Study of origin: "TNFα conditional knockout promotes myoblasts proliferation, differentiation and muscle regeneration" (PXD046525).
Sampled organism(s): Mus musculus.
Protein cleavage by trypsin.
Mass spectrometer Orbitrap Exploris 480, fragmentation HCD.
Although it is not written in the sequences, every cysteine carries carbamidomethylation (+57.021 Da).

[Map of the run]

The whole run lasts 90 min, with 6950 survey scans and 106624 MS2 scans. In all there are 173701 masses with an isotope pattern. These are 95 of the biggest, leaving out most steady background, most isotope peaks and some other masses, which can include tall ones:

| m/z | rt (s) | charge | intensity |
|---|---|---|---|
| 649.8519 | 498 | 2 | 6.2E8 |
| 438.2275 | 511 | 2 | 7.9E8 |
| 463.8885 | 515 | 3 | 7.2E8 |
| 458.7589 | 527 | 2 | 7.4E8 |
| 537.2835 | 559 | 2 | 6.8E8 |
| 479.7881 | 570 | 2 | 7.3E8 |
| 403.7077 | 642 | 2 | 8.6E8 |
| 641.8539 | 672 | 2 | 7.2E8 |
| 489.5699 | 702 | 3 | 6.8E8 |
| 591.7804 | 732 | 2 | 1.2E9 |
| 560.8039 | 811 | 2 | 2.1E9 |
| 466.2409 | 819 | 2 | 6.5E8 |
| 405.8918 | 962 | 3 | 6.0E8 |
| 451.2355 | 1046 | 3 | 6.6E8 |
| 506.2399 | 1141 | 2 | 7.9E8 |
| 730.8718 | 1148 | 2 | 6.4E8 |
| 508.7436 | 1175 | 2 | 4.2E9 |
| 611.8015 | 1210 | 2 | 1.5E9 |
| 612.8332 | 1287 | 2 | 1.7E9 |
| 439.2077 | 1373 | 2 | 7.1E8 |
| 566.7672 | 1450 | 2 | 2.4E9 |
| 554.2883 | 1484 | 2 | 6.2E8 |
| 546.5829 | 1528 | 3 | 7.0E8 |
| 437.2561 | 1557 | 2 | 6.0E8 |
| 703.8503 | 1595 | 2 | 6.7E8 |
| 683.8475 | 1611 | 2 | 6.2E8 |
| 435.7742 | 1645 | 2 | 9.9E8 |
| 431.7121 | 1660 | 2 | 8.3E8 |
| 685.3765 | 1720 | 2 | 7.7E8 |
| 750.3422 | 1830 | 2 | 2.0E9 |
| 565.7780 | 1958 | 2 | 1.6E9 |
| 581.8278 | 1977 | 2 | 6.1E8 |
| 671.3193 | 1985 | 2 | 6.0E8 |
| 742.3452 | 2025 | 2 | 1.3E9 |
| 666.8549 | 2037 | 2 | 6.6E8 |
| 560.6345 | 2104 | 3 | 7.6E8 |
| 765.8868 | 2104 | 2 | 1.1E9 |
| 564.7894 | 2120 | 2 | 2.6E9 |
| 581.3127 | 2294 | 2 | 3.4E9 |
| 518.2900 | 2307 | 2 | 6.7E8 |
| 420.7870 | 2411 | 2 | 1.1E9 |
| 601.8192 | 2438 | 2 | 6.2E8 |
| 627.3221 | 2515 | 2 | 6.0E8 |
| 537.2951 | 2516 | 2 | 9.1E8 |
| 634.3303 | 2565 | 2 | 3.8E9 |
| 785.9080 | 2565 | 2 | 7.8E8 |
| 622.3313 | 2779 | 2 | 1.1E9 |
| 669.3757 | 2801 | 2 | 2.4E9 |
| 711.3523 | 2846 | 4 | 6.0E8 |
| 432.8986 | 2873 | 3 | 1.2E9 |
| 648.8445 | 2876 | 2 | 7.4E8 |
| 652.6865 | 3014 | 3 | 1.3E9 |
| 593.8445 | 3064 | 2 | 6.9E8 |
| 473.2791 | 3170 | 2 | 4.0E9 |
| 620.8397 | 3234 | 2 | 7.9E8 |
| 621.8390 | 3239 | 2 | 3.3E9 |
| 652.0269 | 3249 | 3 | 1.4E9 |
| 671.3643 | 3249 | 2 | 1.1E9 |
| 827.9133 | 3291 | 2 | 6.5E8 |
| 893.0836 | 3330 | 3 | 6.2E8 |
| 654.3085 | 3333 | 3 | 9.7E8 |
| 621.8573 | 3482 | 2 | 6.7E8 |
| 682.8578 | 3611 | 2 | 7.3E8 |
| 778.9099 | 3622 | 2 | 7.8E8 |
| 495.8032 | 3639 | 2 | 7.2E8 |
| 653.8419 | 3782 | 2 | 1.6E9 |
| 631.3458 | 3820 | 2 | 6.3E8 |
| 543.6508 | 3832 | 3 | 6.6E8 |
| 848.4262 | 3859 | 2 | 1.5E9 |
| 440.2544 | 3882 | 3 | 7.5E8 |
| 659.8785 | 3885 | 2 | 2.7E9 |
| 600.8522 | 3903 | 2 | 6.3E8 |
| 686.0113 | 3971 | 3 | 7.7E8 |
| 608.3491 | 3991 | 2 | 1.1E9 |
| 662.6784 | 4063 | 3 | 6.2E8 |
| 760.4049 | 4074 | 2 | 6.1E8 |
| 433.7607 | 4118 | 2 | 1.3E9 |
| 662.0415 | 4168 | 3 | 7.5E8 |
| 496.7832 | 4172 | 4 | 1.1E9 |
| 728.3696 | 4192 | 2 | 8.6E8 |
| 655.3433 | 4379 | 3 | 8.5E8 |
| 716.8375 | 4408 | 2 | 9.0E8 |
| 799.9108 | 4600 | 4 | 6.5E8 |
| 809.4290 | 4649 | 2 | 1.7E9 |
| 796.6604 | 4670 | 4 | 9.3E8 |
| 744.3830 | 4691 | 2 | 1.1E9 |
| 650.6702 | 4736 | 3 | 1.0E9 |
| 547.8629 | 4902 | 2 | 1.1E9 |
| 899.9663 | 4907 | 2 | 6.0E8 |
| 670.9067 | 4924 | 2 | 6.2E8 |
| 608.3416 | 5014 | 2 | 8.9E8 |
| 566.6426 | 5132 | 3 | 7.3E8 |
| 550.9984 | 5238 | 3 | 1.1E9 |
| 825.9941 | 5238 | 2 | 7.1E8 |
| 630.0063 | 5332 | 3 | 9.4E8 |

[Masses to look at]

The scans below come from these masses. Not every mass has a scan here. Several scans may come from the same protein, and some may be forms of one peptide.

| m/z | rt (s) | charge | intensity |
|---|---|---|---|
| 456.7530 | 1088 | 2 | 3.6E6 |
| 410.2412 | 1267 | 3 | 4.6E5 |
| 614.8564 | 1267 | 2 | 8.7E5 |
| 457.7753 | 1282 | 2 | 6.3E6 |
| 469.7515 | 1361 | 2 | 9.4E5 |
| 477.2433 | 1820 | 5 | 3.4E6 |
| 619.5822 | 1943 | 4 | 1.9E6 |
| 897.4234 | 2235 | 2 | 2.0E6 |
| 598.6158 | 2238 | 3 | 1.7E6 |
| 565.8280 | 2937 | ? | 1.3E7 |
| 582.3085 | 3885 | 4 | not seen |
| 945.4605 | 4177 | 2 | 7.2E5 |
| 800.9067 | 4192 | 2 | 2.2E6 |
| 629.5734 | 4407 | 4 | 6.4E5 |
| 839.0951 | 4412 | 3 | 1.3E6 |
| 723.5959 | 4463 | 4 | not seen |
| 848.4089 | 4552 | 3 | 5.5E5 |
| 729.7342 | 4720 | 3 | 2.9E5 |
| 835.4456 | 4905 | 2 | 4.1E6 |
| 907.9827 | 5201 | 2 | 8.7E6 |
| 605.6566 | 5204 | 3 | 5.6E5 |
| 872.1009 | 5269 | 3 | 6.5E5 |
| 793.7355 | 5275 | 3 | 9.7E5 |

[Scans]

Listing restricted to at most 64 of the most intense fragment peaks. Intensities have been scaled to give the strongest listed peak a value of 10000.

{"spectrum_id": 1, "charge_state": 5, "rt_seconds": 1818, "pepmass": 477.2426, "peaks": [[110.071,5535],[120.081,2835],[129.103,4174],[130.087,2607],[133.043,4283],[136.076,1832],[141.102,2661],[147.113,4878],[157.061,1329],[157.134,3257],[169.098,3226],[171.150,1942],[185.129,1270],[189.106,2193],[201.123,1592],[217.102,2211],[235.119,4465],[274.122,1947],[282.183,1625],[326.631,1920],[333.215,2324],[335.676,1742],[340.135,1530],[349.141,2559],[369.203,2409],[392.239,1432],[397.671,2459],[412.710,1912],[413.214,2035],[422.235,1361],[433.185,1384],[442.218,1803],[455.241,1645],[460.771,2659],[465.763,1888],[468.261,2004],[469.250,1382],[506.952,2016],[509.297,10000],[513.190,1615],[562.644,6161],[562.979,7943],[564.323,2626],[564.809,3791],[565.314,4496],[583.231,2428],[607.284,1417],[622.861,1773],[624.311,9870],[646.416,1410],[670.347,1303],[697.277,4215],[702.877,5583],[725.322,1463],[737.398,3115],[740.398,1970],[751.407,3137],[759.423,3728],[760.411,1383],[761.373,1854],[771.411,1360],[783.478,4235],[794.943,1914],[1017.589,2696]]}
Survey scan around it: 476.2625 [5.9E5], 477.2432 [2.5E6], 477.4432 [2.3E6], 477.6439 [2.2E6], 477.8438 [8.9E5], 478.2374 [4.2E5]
Annotation: y1 147.113, y3 333.215, y6 646.416, y7 783.478, y7++ 392.239, y8++ 460.771, y9 1017.589, y9++ 509.297, y11++ 622.861, y12++ 702.877, y13++ 759.423, y14++ 794.943, y15+++ 562.644, b5 583.231, b6 697.277, b6++ 349.141, b7++ 397.671, b8++ 433.185, y1-H2O 129.103, y1-NH3 130.087, y10-H2O++ 564.323, y10-NH3++ 564.809, b6-H2O++ 340.135, internal PA-CO 141.102, internal AL-CO 157.134, internal PA 169.098, internal AL 185.129, internal TV 201.123, internal PH 235.119, internal LC 274.122, internal PAL 282.183, internal HCTN 513.190, Imm-H 110.071, Imm-C(cam) 133.043, y15+++ isotope 562.979, y10-NH3++ isotope 565.314
Peptide candidates:
  SPHCTNPALCVQPHHITVSVK, probability 0.99
From: Nuclear factor 1 B-type (Nfib, P97863)

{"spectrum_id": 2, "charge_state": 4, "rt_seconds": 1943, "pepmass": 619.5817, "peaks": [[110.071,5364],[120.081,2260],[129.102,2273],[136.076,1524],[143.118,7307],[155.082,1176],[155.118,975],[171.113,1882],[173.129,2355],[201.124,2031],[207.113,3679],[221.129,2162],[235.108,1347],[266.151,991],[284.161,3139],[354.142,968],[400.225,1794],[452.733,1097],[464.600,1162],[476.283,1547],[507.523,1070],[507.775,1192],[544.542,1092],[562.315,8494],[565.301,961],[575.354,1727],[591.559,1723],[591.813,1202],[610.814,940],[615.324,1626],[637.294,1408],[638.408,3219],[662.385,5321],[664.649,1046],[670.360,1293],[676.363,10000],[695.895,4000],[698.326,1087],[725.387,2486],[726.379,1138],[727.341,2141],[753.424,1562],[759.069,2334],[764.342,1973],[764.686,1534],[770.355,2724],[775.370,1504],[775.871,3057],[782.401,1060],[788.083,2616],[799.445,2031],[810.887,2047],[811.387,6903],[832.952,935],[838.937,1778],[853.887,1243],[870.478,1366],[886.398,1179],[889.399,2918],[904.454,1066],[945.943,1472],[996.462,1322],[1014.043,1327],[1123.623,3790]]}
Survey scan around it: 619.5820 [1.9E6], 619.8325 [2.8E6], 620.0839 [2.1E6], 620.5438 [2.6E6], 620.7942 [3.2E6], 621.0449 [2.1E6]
Annotation: y4 476.283, y5 575.354, y6 662.385, y7 799.445, y7++ 400.225, y8 870.478, y11 1123.623, y11++ 562.315, y14++ 695.895, y16++ 832.952, y19++ 1014.043, y19+++ 676.363, y21+++ 759.069, y22+++ 788.083, b2 201.124, b16++ 838.937, b3-H2O 284.161, a2 173.129, p-NH3++++ 615.324, internal GI-CO 143.118, internal PG 155.082, internal GI 171.113, internal PQHHH 637.294, Imm-H 110.071, Imm-F 120.081
Peptide candidates:
  LSTFPQHHHPGIPGVAHSVISTR, probability 0.99
From: Nuclear factor 1 B-type (Nfib, P97863)

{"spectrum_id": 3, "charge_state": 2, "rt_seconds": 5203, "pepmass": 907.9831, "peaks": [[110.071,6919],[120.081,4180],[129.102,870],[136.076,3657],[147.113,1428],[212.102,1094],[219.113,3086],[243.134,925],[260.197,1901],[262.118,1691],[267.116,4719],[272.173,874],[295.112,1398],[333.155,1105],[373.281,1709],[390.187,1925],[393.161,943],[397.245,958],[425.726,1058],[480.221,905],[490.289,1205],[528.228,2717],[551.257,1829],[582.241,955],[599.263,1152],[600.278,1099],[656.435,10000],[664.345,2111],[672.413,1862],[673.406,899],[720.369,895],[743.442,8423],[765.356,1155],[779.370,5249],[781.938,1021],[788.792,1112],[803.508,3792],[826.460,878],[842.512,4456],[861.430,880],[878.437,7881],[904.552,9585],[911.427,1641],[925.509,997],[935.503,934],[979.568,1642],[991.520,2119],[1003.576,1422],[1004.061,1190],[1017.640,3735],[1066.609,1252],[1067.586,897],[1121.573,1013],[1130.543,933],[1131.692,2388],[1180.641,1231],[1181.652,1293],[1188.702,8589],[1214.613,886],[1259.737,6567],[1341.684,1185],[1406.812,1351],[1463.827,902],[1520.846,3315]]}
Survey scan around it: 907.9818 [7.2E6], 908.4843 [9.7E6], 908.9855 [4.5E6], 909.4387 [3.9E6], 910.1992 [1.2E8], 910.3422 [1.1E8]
Annotation: y1 147.113, y2 260.197, y3 373.281, y6 656.435, y7 803.508, y8 904.552, y9 1017.640, y10 1131.692, y11 1188.702, y12 1259.737, y13 1406.812, y14 1463.827, y15 1520.846, y16++ 826.460, b2 295.112, y1-H2O 129.102, a2 267.116, internal FA 219.113, internal GGF 262.118, internal GGFA 333.155, internal MGGF 393.161, internal PSVI 397.245, Imm-F 120.081, Imm-Y 136.076
Peptide candidates:
  YMGGFAGNITFPSVILK, probability 0.99
From: NADH dehydrogenase [ubiquinone] 1 beta subcomplex subunit 3 (Ndufb3, Q9CQZ6)

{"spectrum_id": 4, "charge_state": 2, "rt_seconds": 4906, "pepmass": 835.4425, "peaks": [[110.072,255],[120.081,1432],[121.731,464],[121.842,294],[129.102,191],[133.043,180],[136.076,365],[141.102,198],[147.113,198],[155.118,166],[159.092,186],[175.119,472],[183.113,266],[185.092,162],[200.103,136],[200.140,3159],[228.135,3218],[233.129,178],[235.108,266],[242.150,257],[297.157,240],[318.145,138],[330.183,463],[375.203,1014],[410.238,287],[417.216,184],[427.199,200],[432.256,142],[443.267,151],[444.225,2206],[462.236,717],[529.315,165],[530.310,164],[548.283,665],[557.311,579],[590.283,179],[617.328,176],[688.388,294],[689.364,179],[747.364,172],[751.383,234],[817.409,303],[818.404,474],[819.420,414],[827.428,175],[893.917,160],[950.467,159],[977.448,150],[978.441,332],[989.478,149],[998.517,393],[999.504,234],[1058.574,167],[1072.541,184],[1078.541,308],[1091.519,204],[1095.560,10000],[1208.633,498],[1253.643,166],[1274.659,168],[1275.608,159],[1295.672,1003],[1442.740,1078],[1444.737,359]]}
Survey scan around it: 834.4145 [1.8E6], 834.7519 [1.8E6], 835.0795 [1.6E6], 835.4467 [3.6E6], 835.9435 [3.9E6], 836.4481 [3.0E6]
Annotation: nothing assigned
Peptide candidates: not identified

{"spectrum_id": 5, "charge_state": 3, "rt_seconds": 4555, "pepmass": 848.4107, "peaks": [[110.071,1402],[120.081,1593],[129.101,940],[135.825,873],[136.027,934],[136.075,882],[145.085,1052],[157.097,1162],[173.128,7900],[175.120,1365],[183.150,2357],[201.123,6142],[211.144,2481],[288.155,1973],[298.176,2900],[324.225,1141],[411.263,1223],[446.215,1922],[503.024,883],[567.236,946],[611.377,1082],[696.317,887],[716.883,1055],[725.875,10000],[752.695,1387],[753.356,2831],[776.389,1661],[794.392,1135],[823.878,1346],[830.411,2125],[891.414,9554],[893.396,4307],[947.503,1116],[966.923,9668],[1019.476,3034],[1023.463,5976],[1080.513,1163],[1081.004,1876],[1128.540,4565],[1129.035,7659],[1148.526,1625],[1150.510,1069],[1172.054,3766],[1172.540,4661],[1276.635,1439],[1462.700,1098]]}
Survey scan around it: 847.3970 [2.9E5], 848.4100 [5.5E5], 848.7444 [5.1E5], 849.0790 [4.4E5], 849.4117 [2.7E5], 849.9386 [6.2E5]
Annotation: y1 175.120, y4 567.236, y7 891.414, y7++ 446.215, y8 1019.476, y9 1148.526, y10 1276.635, y11++ 696.317, y12 1462.700, y14++ 893.396, y15++ 966.923, y16++ 1023.463, y18++ 1128.540, y18+++ 752.695, y19++ 1172.054, b2 201.123, b3 288.155, b6 611.377, a2 173.128, internal PL-CO 183.150, internal PL 211.144, internal LSP 298.176, internal LSPL 411.263, internal PLLFCY 794.392, Imm-F 120.081, Imm-Y 136.075, y18++ isotope 1129.035
Peptide candidates:
  SLSPLLFCYADKEQPNLCTMR, probability 0.99
From: Vacuolar protein sorting 13D (Vps13d, B1ART2)

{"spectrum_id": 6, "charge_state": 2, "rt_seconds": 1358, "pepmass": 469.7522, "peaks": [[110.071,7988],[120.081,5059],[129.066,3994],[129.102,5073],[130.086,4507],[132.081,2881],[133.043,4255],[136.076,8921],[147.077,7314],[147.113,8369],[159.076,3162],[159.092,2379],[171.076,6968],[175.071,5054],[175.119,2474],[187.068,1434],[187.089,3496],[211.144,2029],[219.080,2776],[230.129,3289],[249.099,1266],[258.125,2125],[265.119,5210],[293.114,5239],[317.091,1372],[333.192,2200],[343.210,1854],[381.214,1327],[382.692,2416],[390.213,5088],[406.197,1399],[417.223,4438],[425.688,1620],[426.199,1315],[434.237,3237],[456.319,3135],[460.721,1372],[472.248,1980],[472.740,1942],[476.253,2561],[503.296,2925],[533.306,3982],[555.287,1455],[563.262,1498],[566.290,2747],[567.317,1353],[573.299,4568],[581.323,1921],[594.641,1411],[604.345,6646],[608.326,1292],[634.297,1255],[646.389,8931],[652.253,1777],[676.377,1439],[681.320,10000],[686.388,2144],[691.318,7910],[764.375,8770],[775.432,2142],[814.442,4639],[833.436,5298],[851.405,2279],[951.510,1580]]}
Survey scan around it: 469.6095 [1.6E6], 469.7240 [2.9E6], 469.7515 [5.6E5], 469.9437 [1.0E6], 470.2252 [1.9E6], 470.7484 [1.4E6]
Annotation: y1 175.119, y3 333.192, y4 434.237, y5 533.306, y6 646.389, y7 775.432, b2 293.114, b3 406.197, a2 265.119, Imm-Y 136.076
Peptide candidates:
  YELVTSAR, probability 0.98
From: Cytochrome P450 20A1 (Cyp20a1, Q8BKE6)
Further peaks fit a co-eluting peptide: RLDTSIQHPLVK (3+, m/z 469.61): y1 147.113, y4 456.319, b5 573.299, b6 686.388, b7 814.442

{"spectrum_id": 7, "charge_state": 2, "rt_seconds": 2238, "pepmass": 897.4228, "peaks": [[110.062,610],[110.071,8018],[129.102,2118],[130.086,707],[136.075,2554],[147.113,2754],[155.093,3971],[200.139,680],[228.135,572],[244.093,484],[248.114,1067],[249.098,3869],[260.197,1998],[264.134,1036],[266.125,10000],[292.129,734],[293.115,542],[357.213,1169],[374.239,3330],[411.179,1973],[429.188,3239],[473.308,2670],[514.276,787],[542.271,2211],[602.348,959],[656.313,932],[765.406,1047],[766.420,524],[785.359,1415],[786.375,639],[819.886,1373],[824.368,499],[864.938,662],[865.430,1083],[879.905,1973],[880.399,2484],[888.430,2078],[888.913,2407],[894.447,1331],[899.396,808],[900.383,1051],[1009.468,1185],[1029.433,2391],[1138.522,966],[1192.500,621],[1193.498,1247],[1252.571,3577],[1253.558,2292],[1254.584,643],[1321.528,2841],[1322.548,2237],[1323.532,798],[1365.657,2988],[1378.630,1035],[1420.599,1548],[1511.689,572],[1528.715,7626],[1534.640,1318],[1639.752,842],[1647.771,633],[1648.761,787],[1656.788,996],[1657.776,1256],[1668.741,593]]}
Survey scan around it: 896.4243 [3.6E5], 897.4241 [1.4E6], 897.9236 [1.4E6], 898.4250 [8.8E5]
Annotation: y1 147.113, y2 260.197, y3 374.239, y4 473.308, y5 602.348, y6 765.406, y7 894.447, y9 1138.522, y10 1252.571, y11 1365.657, y12 1528.715, y13 1656.788, b2 266.125, b3 429.188, b4 542.271, b5 656.313, b6 785.359, b7 900.383, b8 1029.433, b9 1192.500, b10 1321.528, b11 1420.599, b12 1534.640, b13++ 824.368, y1-H2O 129.102, y1-NH3 130.086, y3-NH3 357.213, y12-NH3 1511.689, y13-NH3 1639.752, y13-H2O++ 819.886, b2-H2O 248.114, b2-NH3 249.098, b3-H2O 411.179, a4 514.276, p-NH3++ 888.913, internal IN-CO 200.139, internal IN 228.135, internal NE 244.093, internal QY-CO 264.134, internal QY 292.129, internal EY 293.115, Imm-H 110.071, Imm-Y 136.075
Peptide candidates:
  HQYINEDEYEVNLK, probability 0.99
From: Ubiquitin carboxyl-terminal hydrolase 7 (Usp7, Q6A4J8)

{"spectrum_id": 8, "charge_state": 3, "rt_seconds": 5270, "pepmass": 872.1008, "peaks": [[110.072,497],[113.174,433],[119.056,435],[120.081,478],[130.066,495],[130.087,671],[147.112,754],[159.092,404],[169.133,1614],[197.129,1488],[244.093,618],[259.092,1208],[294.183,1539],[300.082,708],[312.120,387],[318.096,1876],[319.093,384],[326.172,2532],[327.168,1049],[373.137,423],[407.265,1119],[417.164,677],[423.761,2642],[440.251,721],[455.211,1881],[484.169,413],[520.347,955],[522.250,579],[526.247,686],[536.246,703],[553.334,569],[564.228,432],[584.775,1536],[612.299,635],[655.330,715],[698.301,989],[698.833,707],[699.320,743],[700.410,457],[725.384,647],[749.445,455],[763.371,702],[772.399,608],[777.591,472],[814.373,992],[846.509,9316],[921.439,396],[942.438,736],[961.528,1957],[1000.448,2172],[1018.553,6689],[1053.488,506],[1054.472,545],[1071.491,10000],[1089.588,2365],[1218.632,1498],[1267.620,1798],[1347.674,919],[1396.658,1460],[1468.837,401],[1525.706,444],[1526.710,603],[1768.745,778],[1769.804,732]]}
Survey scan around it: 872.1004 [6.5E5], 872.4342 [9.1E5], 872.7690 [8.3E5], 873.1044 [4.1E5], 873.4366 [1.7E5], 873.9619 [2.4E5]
Annotation: y1 147.112, y2 294.183, y3 407.265, y4 520.347, y6 749.445, y7 846.509, y7++ 423.761, y8 961.528, y9 1018.553, y10 1089.588, y11 1218.632, y12 1347.674, y14++ 772.399, b3 318.096, b4 417.164, b5 564.228, b7 814.373, b8 1000.448, b9 1071.491, b9++ 536.246, b10++ 584.775, b11 1267.620, b12 1396.658, b12++ 698.833, b13 1525.706, y1-NH3 130.087, b3-H2O 300.082, b9-H2O 1053.488, internal PV-CO 169.133, internal PV 197.129, internal AGD 244.093, internal EE 259.092, internal PVE 326.172, internal PTQ 327.168, internal EAGD 373.137, internal PTQI 440.251, internal PVEE 455.211, internal PVEEA 526.247, internal PTQIL 553.334, Imm-H 110.072, Imm-F 120.081, Imm-W 159.092, b13 isotope 1526.710
Peptide candidates:
  DSDVFLHWAPVEEAGDPTQILFK, probability 0.99
From: TBC1 domain family member 17 (Tbc1d17, Q8BYH7)

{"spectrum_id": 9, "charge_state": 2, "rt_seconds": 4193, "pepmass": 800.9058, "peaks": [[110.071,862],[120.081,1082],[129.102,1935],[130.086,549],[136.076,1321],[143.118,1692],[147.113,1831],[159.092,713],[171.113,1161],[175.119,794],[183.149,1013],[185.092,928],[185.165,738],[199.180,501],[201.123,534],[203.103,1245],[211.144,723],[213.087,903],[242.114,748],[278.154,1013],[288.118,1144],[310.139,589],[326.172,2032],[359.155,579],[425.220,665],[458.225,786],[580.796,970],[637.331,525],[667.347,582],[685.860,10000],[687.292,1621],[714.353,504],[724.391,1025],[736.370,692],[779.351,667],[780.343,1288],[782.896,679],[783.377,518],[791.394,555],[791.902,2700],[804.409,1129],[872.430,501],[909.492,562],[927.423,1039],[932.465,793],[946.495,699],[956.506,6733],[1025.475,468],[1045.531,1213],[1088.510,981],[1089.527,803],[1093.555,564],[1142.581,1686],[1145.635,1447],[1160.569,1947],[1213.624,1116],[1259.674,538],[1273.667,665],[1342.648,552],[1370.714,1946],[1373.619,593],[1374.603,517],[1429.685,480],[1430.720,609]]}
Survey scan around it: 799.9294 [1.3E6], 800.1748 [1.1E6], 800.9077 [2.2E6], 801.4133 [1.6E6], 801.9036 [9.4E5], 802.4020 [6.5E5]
Annotation: y1 147.113, y2 278.154, y3 425.220, y5 667.347, y6 804.409, y7 932.465, y8 1045.531, y9 1160.569, y9++ 580.796, y10 1273.667, y10++ 637.331, y11 1370.714, y11++ 685.860, y12++ 736.370, y1-H2O 129.102, y1-NH3 130.086, y7-NH3++ 458.225, y9-H2O 1142.581, b2-H2O 213.087, b3-H2O 310.139, a2 203.103, p-H2O++ 791.902, internal PL-CO 183.149, internal PL 211.144, internal PLD 326.172, Imm-H 110.071, Imm-F 120.081
Peptide candidates:
  ETPLDLQHELFMK, probability 0.99
From: Chitobiosyldiphosphodolichol beta-mannosyltransferase (Alg1, Q921Q3)

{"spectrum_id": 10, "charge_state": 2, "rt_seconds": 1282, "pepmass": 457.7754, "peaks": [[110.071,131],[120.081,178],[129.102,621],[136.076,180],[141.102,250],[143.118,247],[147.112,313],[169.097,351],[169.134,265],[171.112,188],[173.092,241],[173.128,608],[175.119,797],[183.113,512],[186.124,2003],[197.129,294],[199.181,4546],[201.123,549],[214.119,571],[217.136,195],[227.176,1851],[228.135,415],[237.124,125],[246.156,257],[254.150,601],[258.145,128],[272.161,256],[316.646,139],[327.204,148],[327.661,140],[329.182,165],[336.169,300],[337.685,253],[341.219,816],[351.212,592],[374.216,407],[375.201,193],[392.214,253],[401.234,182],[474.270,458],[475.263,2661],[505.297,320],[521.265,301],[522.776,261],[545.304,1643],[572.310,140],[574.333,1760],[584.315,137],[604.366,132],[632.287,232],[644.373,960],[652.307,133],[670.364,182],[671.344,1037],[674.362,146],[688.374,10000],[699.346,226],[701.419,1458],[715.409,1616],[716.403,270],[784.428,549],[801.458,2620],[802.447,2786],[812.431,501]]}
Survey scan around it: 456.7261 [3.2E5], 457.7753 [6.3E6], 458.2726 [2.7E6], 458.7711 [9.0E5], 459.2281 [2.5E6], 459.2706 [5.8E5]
Annotation: y1 175.119, y2 246.156, y3 374.216, y4 475.263, y5 574.333, y6 688.374, y7 801.458, y7++ 401.234, b2 227.176, b3 341.219, y6-H2O 670.364, y6-NH3 671.344, y7-NH3 784.428, a2 199.181, internal NV-CO 186.124, internal NV 214.119, internal LN 228.135, internal LNV 327.204, internal VTQ 329.182
Peptide candidates:
  ILNVTQAR, probability 0.99
From: Transmembrane protein 126A (Tmem126a, Q9D8Y1)
Further peaks fit a co-eluting peptide: ISAVAVAER (2+, m/z 458.27): b2 201.123, b3 272.161, y3 375.201, y4 474.270, y5 545.304, y6 644.373, y7 715.409, y8 802.447

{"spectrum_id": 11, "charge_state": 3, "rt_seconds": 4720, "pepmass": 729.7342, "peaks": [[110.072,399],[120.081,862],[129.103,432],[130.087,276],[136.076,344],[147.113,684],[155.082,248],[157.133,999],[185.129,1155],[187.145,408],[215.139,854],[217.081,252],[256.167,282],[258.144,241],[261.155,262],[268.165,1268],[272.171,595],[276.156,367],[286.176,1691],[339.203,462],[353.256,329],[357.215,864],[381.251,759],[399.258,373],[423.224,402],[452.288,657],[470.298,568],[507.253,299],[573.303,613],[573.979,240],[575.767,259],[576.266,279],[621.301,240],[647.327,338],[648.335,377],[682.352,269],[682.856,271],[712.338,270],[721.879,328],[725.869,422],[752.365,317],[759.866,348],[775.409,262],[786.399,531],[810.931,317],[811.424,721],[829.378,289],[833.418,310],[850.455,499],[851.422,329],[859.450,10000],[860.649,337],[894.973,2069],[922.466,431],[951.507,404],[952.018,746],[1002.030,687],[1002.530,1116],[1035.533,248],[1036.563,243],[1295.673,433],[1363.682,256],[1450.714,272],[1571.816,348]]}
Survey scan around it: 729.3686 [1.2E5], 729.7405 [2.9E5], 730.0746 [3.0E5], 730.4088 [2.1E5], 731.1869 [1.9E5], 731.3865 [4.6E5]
Annotation: y1 147.113, y2 276.156, y3 423.224, y7 829.378, y12 1363.682, y12++ 682.352, y13 1450.714, y13++ 725.869, y15++ 810.931, y16++ 859.450, y17++ 894.973, y18++ 951.507, y19++ 1002.030, b2 185.129, b3 286.176, b4 399.258, b5 470.298, y1-H2O 129.103, y1-NH3 130.087, y2-H2O 258.144, y16-H2O++ 850.455, b3-H2O 268.165, b4-H2O 381.251, b5-H2O 452.288, a2 157.133, internal PG 155.082, internal LT-CO 187.145, internal LT 215.139, internal LAPG 339.203, Imm-F 120.081, y12++ isotope 682.856, y19++ isotope 1002.530
Peptide candidates:
  ALTLAPGLSPARPLFGSDFEK, probability 0.99
From: Interferon regulatory factor 2-binding protein 1 (Irf2bp1, Q8R3Y8)

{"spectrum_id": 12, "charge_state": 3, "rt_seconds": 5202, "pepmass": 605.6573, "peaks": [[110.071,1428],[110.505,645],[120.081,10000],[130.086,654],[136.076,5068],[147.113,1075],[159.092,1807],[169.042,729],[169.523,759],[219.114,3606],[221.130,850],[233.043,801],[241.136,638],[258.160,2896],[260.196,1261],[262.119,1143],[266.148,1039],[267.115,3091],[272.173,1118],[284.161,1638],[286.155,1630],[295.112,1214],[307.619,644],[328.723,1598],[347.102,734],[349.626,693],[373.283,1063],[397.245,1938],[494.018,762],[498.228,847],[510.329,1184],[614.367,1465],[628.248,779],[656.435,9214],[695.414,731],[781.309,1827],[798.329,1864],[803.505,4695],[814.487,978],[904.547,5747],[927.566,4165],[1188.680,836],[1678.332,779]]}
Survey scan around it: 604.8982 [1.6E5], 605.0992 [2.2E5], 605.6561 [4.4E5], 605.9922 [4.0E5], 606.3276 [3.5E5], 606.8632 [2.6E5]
Same neutral mass as scan 3, in a different charge state and at about the same time. Recurring here: scan 3's b2, y1, y2, y3, y6, y7, y8 and y11.
Annotation: y1 147.113, y2 260.196, y3 373.283, y6 656.435, y6++ 328.723, y7 803.505, y8 904.547, y11 1188.680, b2 295.112, b8 798.329, y1-NH3 130.086, b8-NH3 781.309, a2 267.115, internal FA 219.114, internal GGF 262.119, internal PSV-H2O 266.148, internal PSV 284.161, internal PSVI 397.245, internal PSVIL 510.329, Imm-F 120.081, Imm-Y 136.076
Peptide candidates:
  YMGGFAGNITFPSVILK, probability 0.99
From: NADH dehydrogenase [ubiquinone] 1 beta subcomplex subunit 3 (Ndufb3, Q9CQZ6)

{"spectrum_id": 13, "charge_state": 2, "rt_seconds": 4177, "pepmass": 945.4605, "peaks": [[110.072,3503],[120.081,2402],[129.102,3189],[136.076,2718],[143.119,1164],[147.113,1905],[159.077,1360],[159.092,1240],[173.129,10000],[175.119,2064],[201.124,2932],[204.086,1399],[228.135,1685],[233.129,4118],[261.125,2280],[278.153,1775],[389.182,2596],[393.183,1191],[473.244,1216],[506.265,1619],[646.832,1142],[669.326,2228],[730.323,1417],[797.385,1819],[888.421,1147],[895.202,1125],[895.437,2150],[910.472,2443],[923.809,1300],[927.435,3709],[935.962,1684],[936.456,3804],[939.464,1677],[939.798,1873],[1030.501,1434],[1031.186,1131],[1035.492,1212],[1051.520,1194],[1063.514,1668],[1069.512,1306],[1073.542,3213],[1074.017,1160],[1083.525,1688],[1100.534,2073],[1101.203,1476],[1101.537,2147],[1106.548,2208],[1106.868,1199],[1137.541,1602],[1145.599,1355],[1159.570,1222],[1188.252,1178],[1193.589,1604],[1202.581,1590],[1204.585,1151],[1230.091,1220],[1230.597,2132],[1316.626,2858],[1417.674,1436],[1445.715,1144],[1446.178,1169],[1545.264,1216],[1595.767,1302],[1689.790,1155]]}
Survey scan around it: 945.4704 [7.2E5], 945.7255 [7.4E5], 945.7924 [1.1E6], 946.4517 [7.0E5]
Annotation: y1 147.113, y2 278.153, y3 393.183, y4 506.265, y5 669.326, y6 797.385, y7 910.472, y8 1073.542, y9 1202.581, y10 1316.626, y11 1417.674, y14 1689.790, b2 201.124, b5 473.244, y1-H2O 129.102, y2-NH3 261.125, a2 173.129, p-H2O++ 936.456, Imm-Y 136.076
Peptide candidates:
  TVGTNTNEYLQYLDMK, probability 0.90
From: Little elongation complex subunit 2 (Ice2, Q3UZ18)

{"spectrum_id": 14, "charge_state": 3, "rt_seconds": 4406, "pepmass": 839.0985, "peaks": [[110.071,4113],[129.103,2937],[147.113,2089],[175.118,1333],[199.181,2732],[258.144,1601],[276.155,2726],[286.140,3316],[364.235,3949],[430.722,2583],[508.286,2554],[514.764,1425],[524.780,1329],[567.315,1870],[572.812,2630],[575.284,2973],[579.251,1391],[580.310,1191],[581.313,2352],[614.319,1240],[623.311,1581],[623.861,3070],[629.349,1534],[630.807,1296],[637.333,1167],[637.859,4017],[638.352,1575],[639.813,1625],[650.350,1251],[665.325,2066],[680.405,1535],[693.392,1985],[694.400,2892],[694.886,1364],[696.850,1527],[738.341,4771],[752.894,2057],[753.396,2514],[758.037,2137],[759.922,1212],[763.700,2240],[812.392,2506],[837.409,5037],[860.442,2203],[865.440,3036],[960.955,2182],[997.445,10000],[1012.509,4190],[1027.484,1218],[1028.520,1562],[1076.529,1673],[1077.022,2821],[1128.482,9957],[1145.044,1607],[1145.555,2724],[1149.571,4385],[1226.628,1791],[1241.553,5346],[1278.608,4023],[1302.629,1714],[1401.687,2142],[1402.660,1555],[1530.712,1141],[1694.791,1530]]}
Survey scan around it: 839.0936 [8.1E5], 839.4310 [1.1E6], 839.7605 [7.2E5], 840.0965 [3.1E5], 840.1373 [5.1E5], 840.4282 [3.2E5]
Annotation: y1 175.118, y4 508.286, y5 623.311, y6 738.341, y7 837.409, y8 997.445, y9 1128.482, y10 1241.553, y14 1694.791, y18++ 1076.529, y19++ 1145.044, y19+++ 763.700, b3 364.235, b5 580.310, b6 693.392, b10++ 581.313, b11++ 637.859, b12++ 694.400, b13++ 759.922, b10-NH3++ 572.812, b11-NH3++ 629.349, a2 199.181, internal PENIL 567.315, Imm-H 110.071, y18++ isotope 1077.022, y19++ isotope 1145.555
Peptide candidates:
  IIHTDIKPENILMCVDDAYVR, probability 0.99
From: SRSF protein kinase 2 (Srpk2, O54781)

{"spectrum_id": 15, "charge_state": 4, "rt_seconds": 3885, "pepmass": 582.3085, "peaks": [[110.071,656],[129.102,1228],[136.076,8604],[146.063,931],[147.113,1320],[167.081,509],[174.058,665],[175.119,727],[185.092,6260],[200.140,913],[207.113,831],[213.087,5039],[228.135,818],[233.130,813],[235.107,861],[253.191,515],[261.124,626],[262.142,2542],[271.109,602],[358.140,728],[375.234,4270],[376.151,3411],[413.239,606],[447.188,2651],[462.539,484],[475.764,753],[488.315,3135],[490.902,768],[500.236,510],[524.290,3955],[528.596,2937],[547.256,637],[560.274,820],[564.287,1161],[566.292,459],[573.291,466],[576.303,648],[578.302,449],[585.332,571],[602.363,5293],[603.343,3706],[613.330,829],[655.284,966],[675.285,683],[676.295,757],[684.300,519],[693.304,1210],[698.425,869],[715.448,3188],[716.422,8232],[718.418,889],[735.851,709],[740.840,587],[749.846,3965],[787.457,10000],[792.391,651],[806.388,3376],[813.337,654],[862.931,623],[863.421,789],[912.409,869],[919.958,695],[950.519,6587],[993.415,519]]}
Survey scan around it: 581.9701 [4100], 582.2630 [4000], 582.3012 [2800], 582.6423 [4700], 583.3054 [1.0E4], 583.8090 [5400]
Annotation: y1 175.119, y3 375.234, y4 488.315, y5 602.363, y6 715.448, b1 174.058, b5 655.284, b12++ 693.304, b12+++ 462.539, b13++ 749.846, b13+++ 500.236, b14++ 806.388, b15++ 862.931, b16++ 919.958, y5-NH3 585.332, y6-NH3 698.425, b12-H2O++ 684.300, b13-H2O++ 740.840, a1 146.063, Imm-H 110.071
Peptide candidates:
  [+42.0106]-MESHKPSTSKDDLILNIISR, probability 0.90
From: Transmembrane protein 126A (Tmem126a, Q9D8Y1)

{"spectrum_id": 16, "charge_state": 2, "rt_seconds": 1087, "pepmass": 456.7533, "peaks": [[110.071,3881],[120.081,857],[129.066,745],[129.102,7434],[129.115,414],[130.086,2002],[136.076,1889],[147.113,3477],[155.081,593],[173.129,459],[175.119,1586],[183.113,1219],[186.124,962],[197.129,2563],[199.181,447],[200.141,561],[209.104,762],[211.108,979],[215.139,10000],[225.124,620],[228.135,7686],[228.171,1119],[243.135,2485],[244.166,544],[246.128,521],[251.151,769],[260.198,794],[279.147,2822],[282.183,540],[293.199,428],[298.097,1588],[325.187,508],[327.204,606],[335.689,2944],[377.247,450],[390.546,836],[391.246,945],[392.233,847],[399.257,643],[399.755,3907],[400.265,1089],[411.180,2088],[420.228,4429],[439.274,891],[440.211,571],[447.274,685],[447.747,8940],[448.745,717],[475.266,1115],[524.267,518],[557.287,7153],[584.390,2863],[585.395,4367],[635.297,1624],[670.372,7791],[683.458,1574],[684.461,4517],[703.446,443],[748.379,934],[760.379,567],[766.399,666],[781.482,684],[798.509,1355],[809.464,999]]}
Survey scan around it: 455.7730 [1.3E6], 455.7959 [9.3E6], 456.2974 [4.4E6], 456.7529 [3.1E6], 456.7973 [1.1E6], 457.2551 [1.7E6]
Annotation: y1 147.113, y2 260.198, y3 420.228, y4 557.287, y4++ 279.147, y5 670.372, y5++ 335.689, y6++ 392.233, b2 243.135, b6 766.399, y1-H2O 129.102, y1-NH3 130.086, b2-H2O 225.124, b4-H2O 475.266, b5-H2O 635.297, b6-H2O 748.379, a2 215.139, p-H2O++ 447.747, internal LH 251.151, internal HC 298.097, internal LHC 411.180, internal ILHC 524.267, Imm-H 110.071
Peptide candidates:
  EILHCLK, probability 0.99
From: RNA cytosine C(5)-methyltransferase NSUN2 (Nsun2, Q1HFZ0)

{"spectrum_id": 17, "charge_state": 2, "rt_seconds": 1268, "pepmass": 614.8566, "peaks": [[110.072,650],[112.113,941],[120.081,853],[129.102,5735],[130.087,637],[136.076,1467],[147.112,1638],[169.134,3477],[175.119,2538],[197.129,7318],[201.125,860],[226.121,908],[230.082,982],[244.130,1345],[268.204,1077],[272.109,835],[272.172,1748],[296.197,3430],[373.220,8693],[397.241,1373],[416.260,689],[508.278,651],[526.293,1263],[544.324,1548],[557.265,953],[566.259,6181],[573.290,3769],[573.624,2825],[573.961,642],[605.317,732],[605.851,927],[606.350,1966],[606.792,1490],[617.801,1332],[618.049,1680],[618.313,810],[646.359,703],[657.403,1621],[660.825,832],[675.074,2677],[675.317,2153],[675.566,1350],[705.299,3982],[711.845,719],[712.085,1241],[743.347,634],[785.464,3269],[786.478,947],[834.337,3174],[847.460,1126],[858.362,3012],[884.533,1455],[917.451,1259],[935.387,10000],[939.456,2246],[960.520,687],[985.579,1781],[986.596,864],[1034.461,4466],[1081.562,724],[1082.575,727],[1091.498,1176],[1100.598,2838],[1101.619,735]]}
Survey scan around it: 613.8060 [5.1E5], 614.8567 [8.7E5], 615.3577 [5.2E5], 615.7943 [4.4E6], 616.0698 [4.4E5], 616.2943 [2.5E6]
Annotation: y1 175.119, y4 416.260, y5 544.324, y6 657.403, y7 785.464, y8 884.533, y9 985.579, y10 1100.598, b2 244.130, b2-H2O 226.121, p-H2O++ 605.851
Peptide candidates:
  KDTVQIQAGLR, probability 0.99
From: Voltage-dependent L-type calcium channel subunit alpha-1S (Cacna1s, Q02789)

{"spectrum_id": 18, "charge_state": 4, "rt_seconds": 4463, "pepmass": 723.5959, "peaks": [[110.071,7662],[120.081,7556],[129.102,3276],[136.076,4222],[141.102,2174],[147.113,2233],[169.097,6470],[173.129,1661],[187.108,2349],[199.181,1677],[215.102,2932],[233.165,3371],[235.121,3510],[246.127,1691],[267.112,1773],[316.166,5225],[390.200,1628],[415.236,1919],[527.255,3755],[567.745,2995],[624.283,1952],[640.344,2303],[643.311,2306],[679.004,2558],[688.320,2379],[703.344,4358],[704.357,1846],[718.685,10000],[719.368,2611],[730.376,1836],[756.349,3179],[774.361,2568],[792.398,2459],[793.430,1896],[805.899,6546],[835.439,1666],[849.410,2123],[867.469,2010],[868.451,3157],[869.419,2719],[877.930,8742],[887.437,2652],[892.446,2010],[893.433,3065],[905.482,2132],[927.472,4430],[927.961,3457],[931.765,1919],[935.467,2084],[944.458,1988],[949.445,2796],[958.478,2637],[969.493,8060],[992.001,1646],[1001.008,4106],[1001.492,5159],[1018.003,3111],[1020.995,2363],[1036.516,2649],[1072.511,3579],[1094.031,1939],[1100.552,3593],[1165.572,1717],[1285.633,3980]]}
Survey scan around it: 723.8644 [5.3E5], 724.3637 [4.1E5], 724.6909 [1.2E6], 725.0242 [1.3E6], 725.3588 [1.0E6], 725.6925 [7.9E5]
Annotation: y1 147.113, y17++ 958.478, b2 215.102, y1-H2O 129.102, a2 187.108, Imm-H 110.071, Imm-F 120.081, Imm-Y 136.076
Peptide candidates:
  VDVYTTHCPAGTSVQNM[+15.9949]LHWGQVFK, probability 0.60
From: Lysosomal acid lipase/cholesteryl ester hydrolase (Lipa, Q9Z0M5), if the peptide is right

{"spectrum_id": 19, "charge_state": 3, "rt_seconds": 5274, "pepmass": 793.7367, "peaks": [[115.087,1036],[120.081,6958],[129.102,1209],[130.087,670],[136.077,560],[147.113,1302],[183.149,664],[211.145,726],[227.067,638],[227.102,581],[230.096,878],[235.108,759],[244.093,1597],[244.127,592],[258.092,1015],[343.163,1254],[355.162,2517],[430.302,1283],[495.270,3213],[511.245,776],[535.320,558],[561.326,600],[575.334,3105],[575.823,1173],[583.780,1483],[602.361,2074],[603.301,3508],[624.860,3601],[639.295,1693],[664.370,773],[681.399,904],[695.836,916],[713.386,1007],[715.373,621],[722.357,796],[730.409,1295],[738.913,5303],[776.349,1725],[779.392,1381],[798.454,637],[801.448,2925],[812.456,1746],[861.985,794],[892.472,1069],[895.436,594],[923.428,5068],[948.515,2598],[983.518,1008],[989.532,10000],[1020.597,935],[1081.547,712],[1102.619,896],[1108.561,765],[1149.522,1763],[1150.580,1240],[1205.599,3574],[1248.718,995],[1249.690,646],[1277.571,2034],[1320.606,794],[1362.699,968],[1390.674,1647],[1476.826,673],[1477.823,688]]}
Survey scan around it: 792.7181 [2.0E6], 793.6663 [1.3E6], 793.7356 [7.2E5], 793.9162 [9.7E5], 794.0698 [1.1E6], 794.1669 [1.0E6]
Annotation: y1 147.113, y4 535.320, y5 664.370, y6 779.392, y7 892.472, y8 989.532, y8++ 495.270, y9 1102.619, b6 776.349, b7 923.428, b9 1149.522, b10 1277.571, b10++ 639.295, b11 1390.674, b11++ 695.836, y1-H2O 129.102, y1-NH3 130.087, a7 895.436, internal PEQ 355.162, Imm-F 120.081
Peptide candidates:
  IN[+0.9840]DRFEFPEQLPLDEFLQK, probability 0.90
From: Ubiquitin carboxyl-terminal hydrolase 7 (Usp7, Q6A4J8)

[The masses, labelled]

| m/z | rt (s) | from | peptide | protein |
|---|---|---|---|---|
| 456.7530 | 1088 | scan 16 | EILHCLK | Nsun2 |
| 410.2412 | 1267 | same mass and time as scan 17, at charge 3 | KDTVQIQAGLR | Cacna1s |
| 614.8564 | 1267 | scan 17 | KDTVQIQAGLR | Cacna1s |
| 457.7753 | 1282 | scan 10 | ILNVTQAR | Tmem126a |
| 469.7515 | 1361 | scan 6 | YELVTSAR | Cyp20a1 |
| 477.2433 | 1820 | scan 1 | SPHCTNPALCVQPHHITVSVK | Nfib |
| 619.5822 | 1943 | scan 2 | LSTFPQHHHPGIPGVAHSVISTR | Nfib |
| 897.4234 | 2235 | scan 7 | HQYINEDEYEVNLK | Usp7 |
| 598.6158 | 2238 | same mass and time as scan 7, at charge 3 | HQYINEDEYEVNLK | Usp7 |
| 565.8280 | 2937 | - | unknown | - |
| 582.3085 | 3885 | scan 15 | [+42.0106]-MESHKPSTSKDDLILNIISR | Tmem126a |
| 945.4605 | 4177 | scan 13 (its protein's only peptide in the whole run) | TVGTNTNEYLQYLDMK | Ice2 (rests on one peptide) |
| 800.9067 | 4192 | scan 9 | ETPLDLQHELFMK | Alg1 |
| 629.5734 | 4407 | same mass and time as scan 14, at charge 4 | IIHTDIKPENILMCVDDAYVR | Srpk2 |
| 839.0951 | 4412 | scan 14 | IIHTDIKPENILMCVDDAYVR | Srpk2 |
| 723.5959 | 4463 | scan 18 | VDVYTTHCPAGTSVQNM[+15.9949]LHWGQVFK (uncertain) | Lipa, if the peptide is right |
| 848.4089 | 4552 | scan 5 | SLSPLLFCYADKEQPNLCTMR | Vps13d |
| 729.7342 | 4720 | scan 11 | ALTLAPGLSPARPLFGSDFEK | Irf2bp1 |
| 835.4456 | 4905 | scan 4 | unknown | - |
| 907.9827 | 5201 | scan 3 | YMGGFAGNITFPSVILK | Ndufb3 |
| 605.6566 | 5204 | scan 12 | YMGGFAGNITFPSVILK | Ndufb3 |
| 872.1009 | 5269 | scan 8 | DSDVFLHWAPVEEAGDPTQILFK | Tbc1d17 |
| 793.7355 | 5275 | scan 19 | IN[+0.9840]DRFEFPEQLPLDEFLQK | Usp7 |

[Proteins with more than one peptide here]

- Scans 1 and 2: 2 peptides of Nuclear factor 1 B-type (Nfib, P97863). These scans cover residues 154-174 and 336-358 of its 570 residues.
- Scans 7 and 19: 2 peptides of Ubiquitin carboxyl-terminal hydrolase 7 (Usp7, Q6A4J8). These scans cover residues 422-440 and 1049-1062 of its 1103 residues.
- Scans 10 and 15: 2 peptides of Transmembrane protein 126A (Tmem126a, Q9D8Y1). These scans cover residues 1-20 and 58-65 of its 196 residues.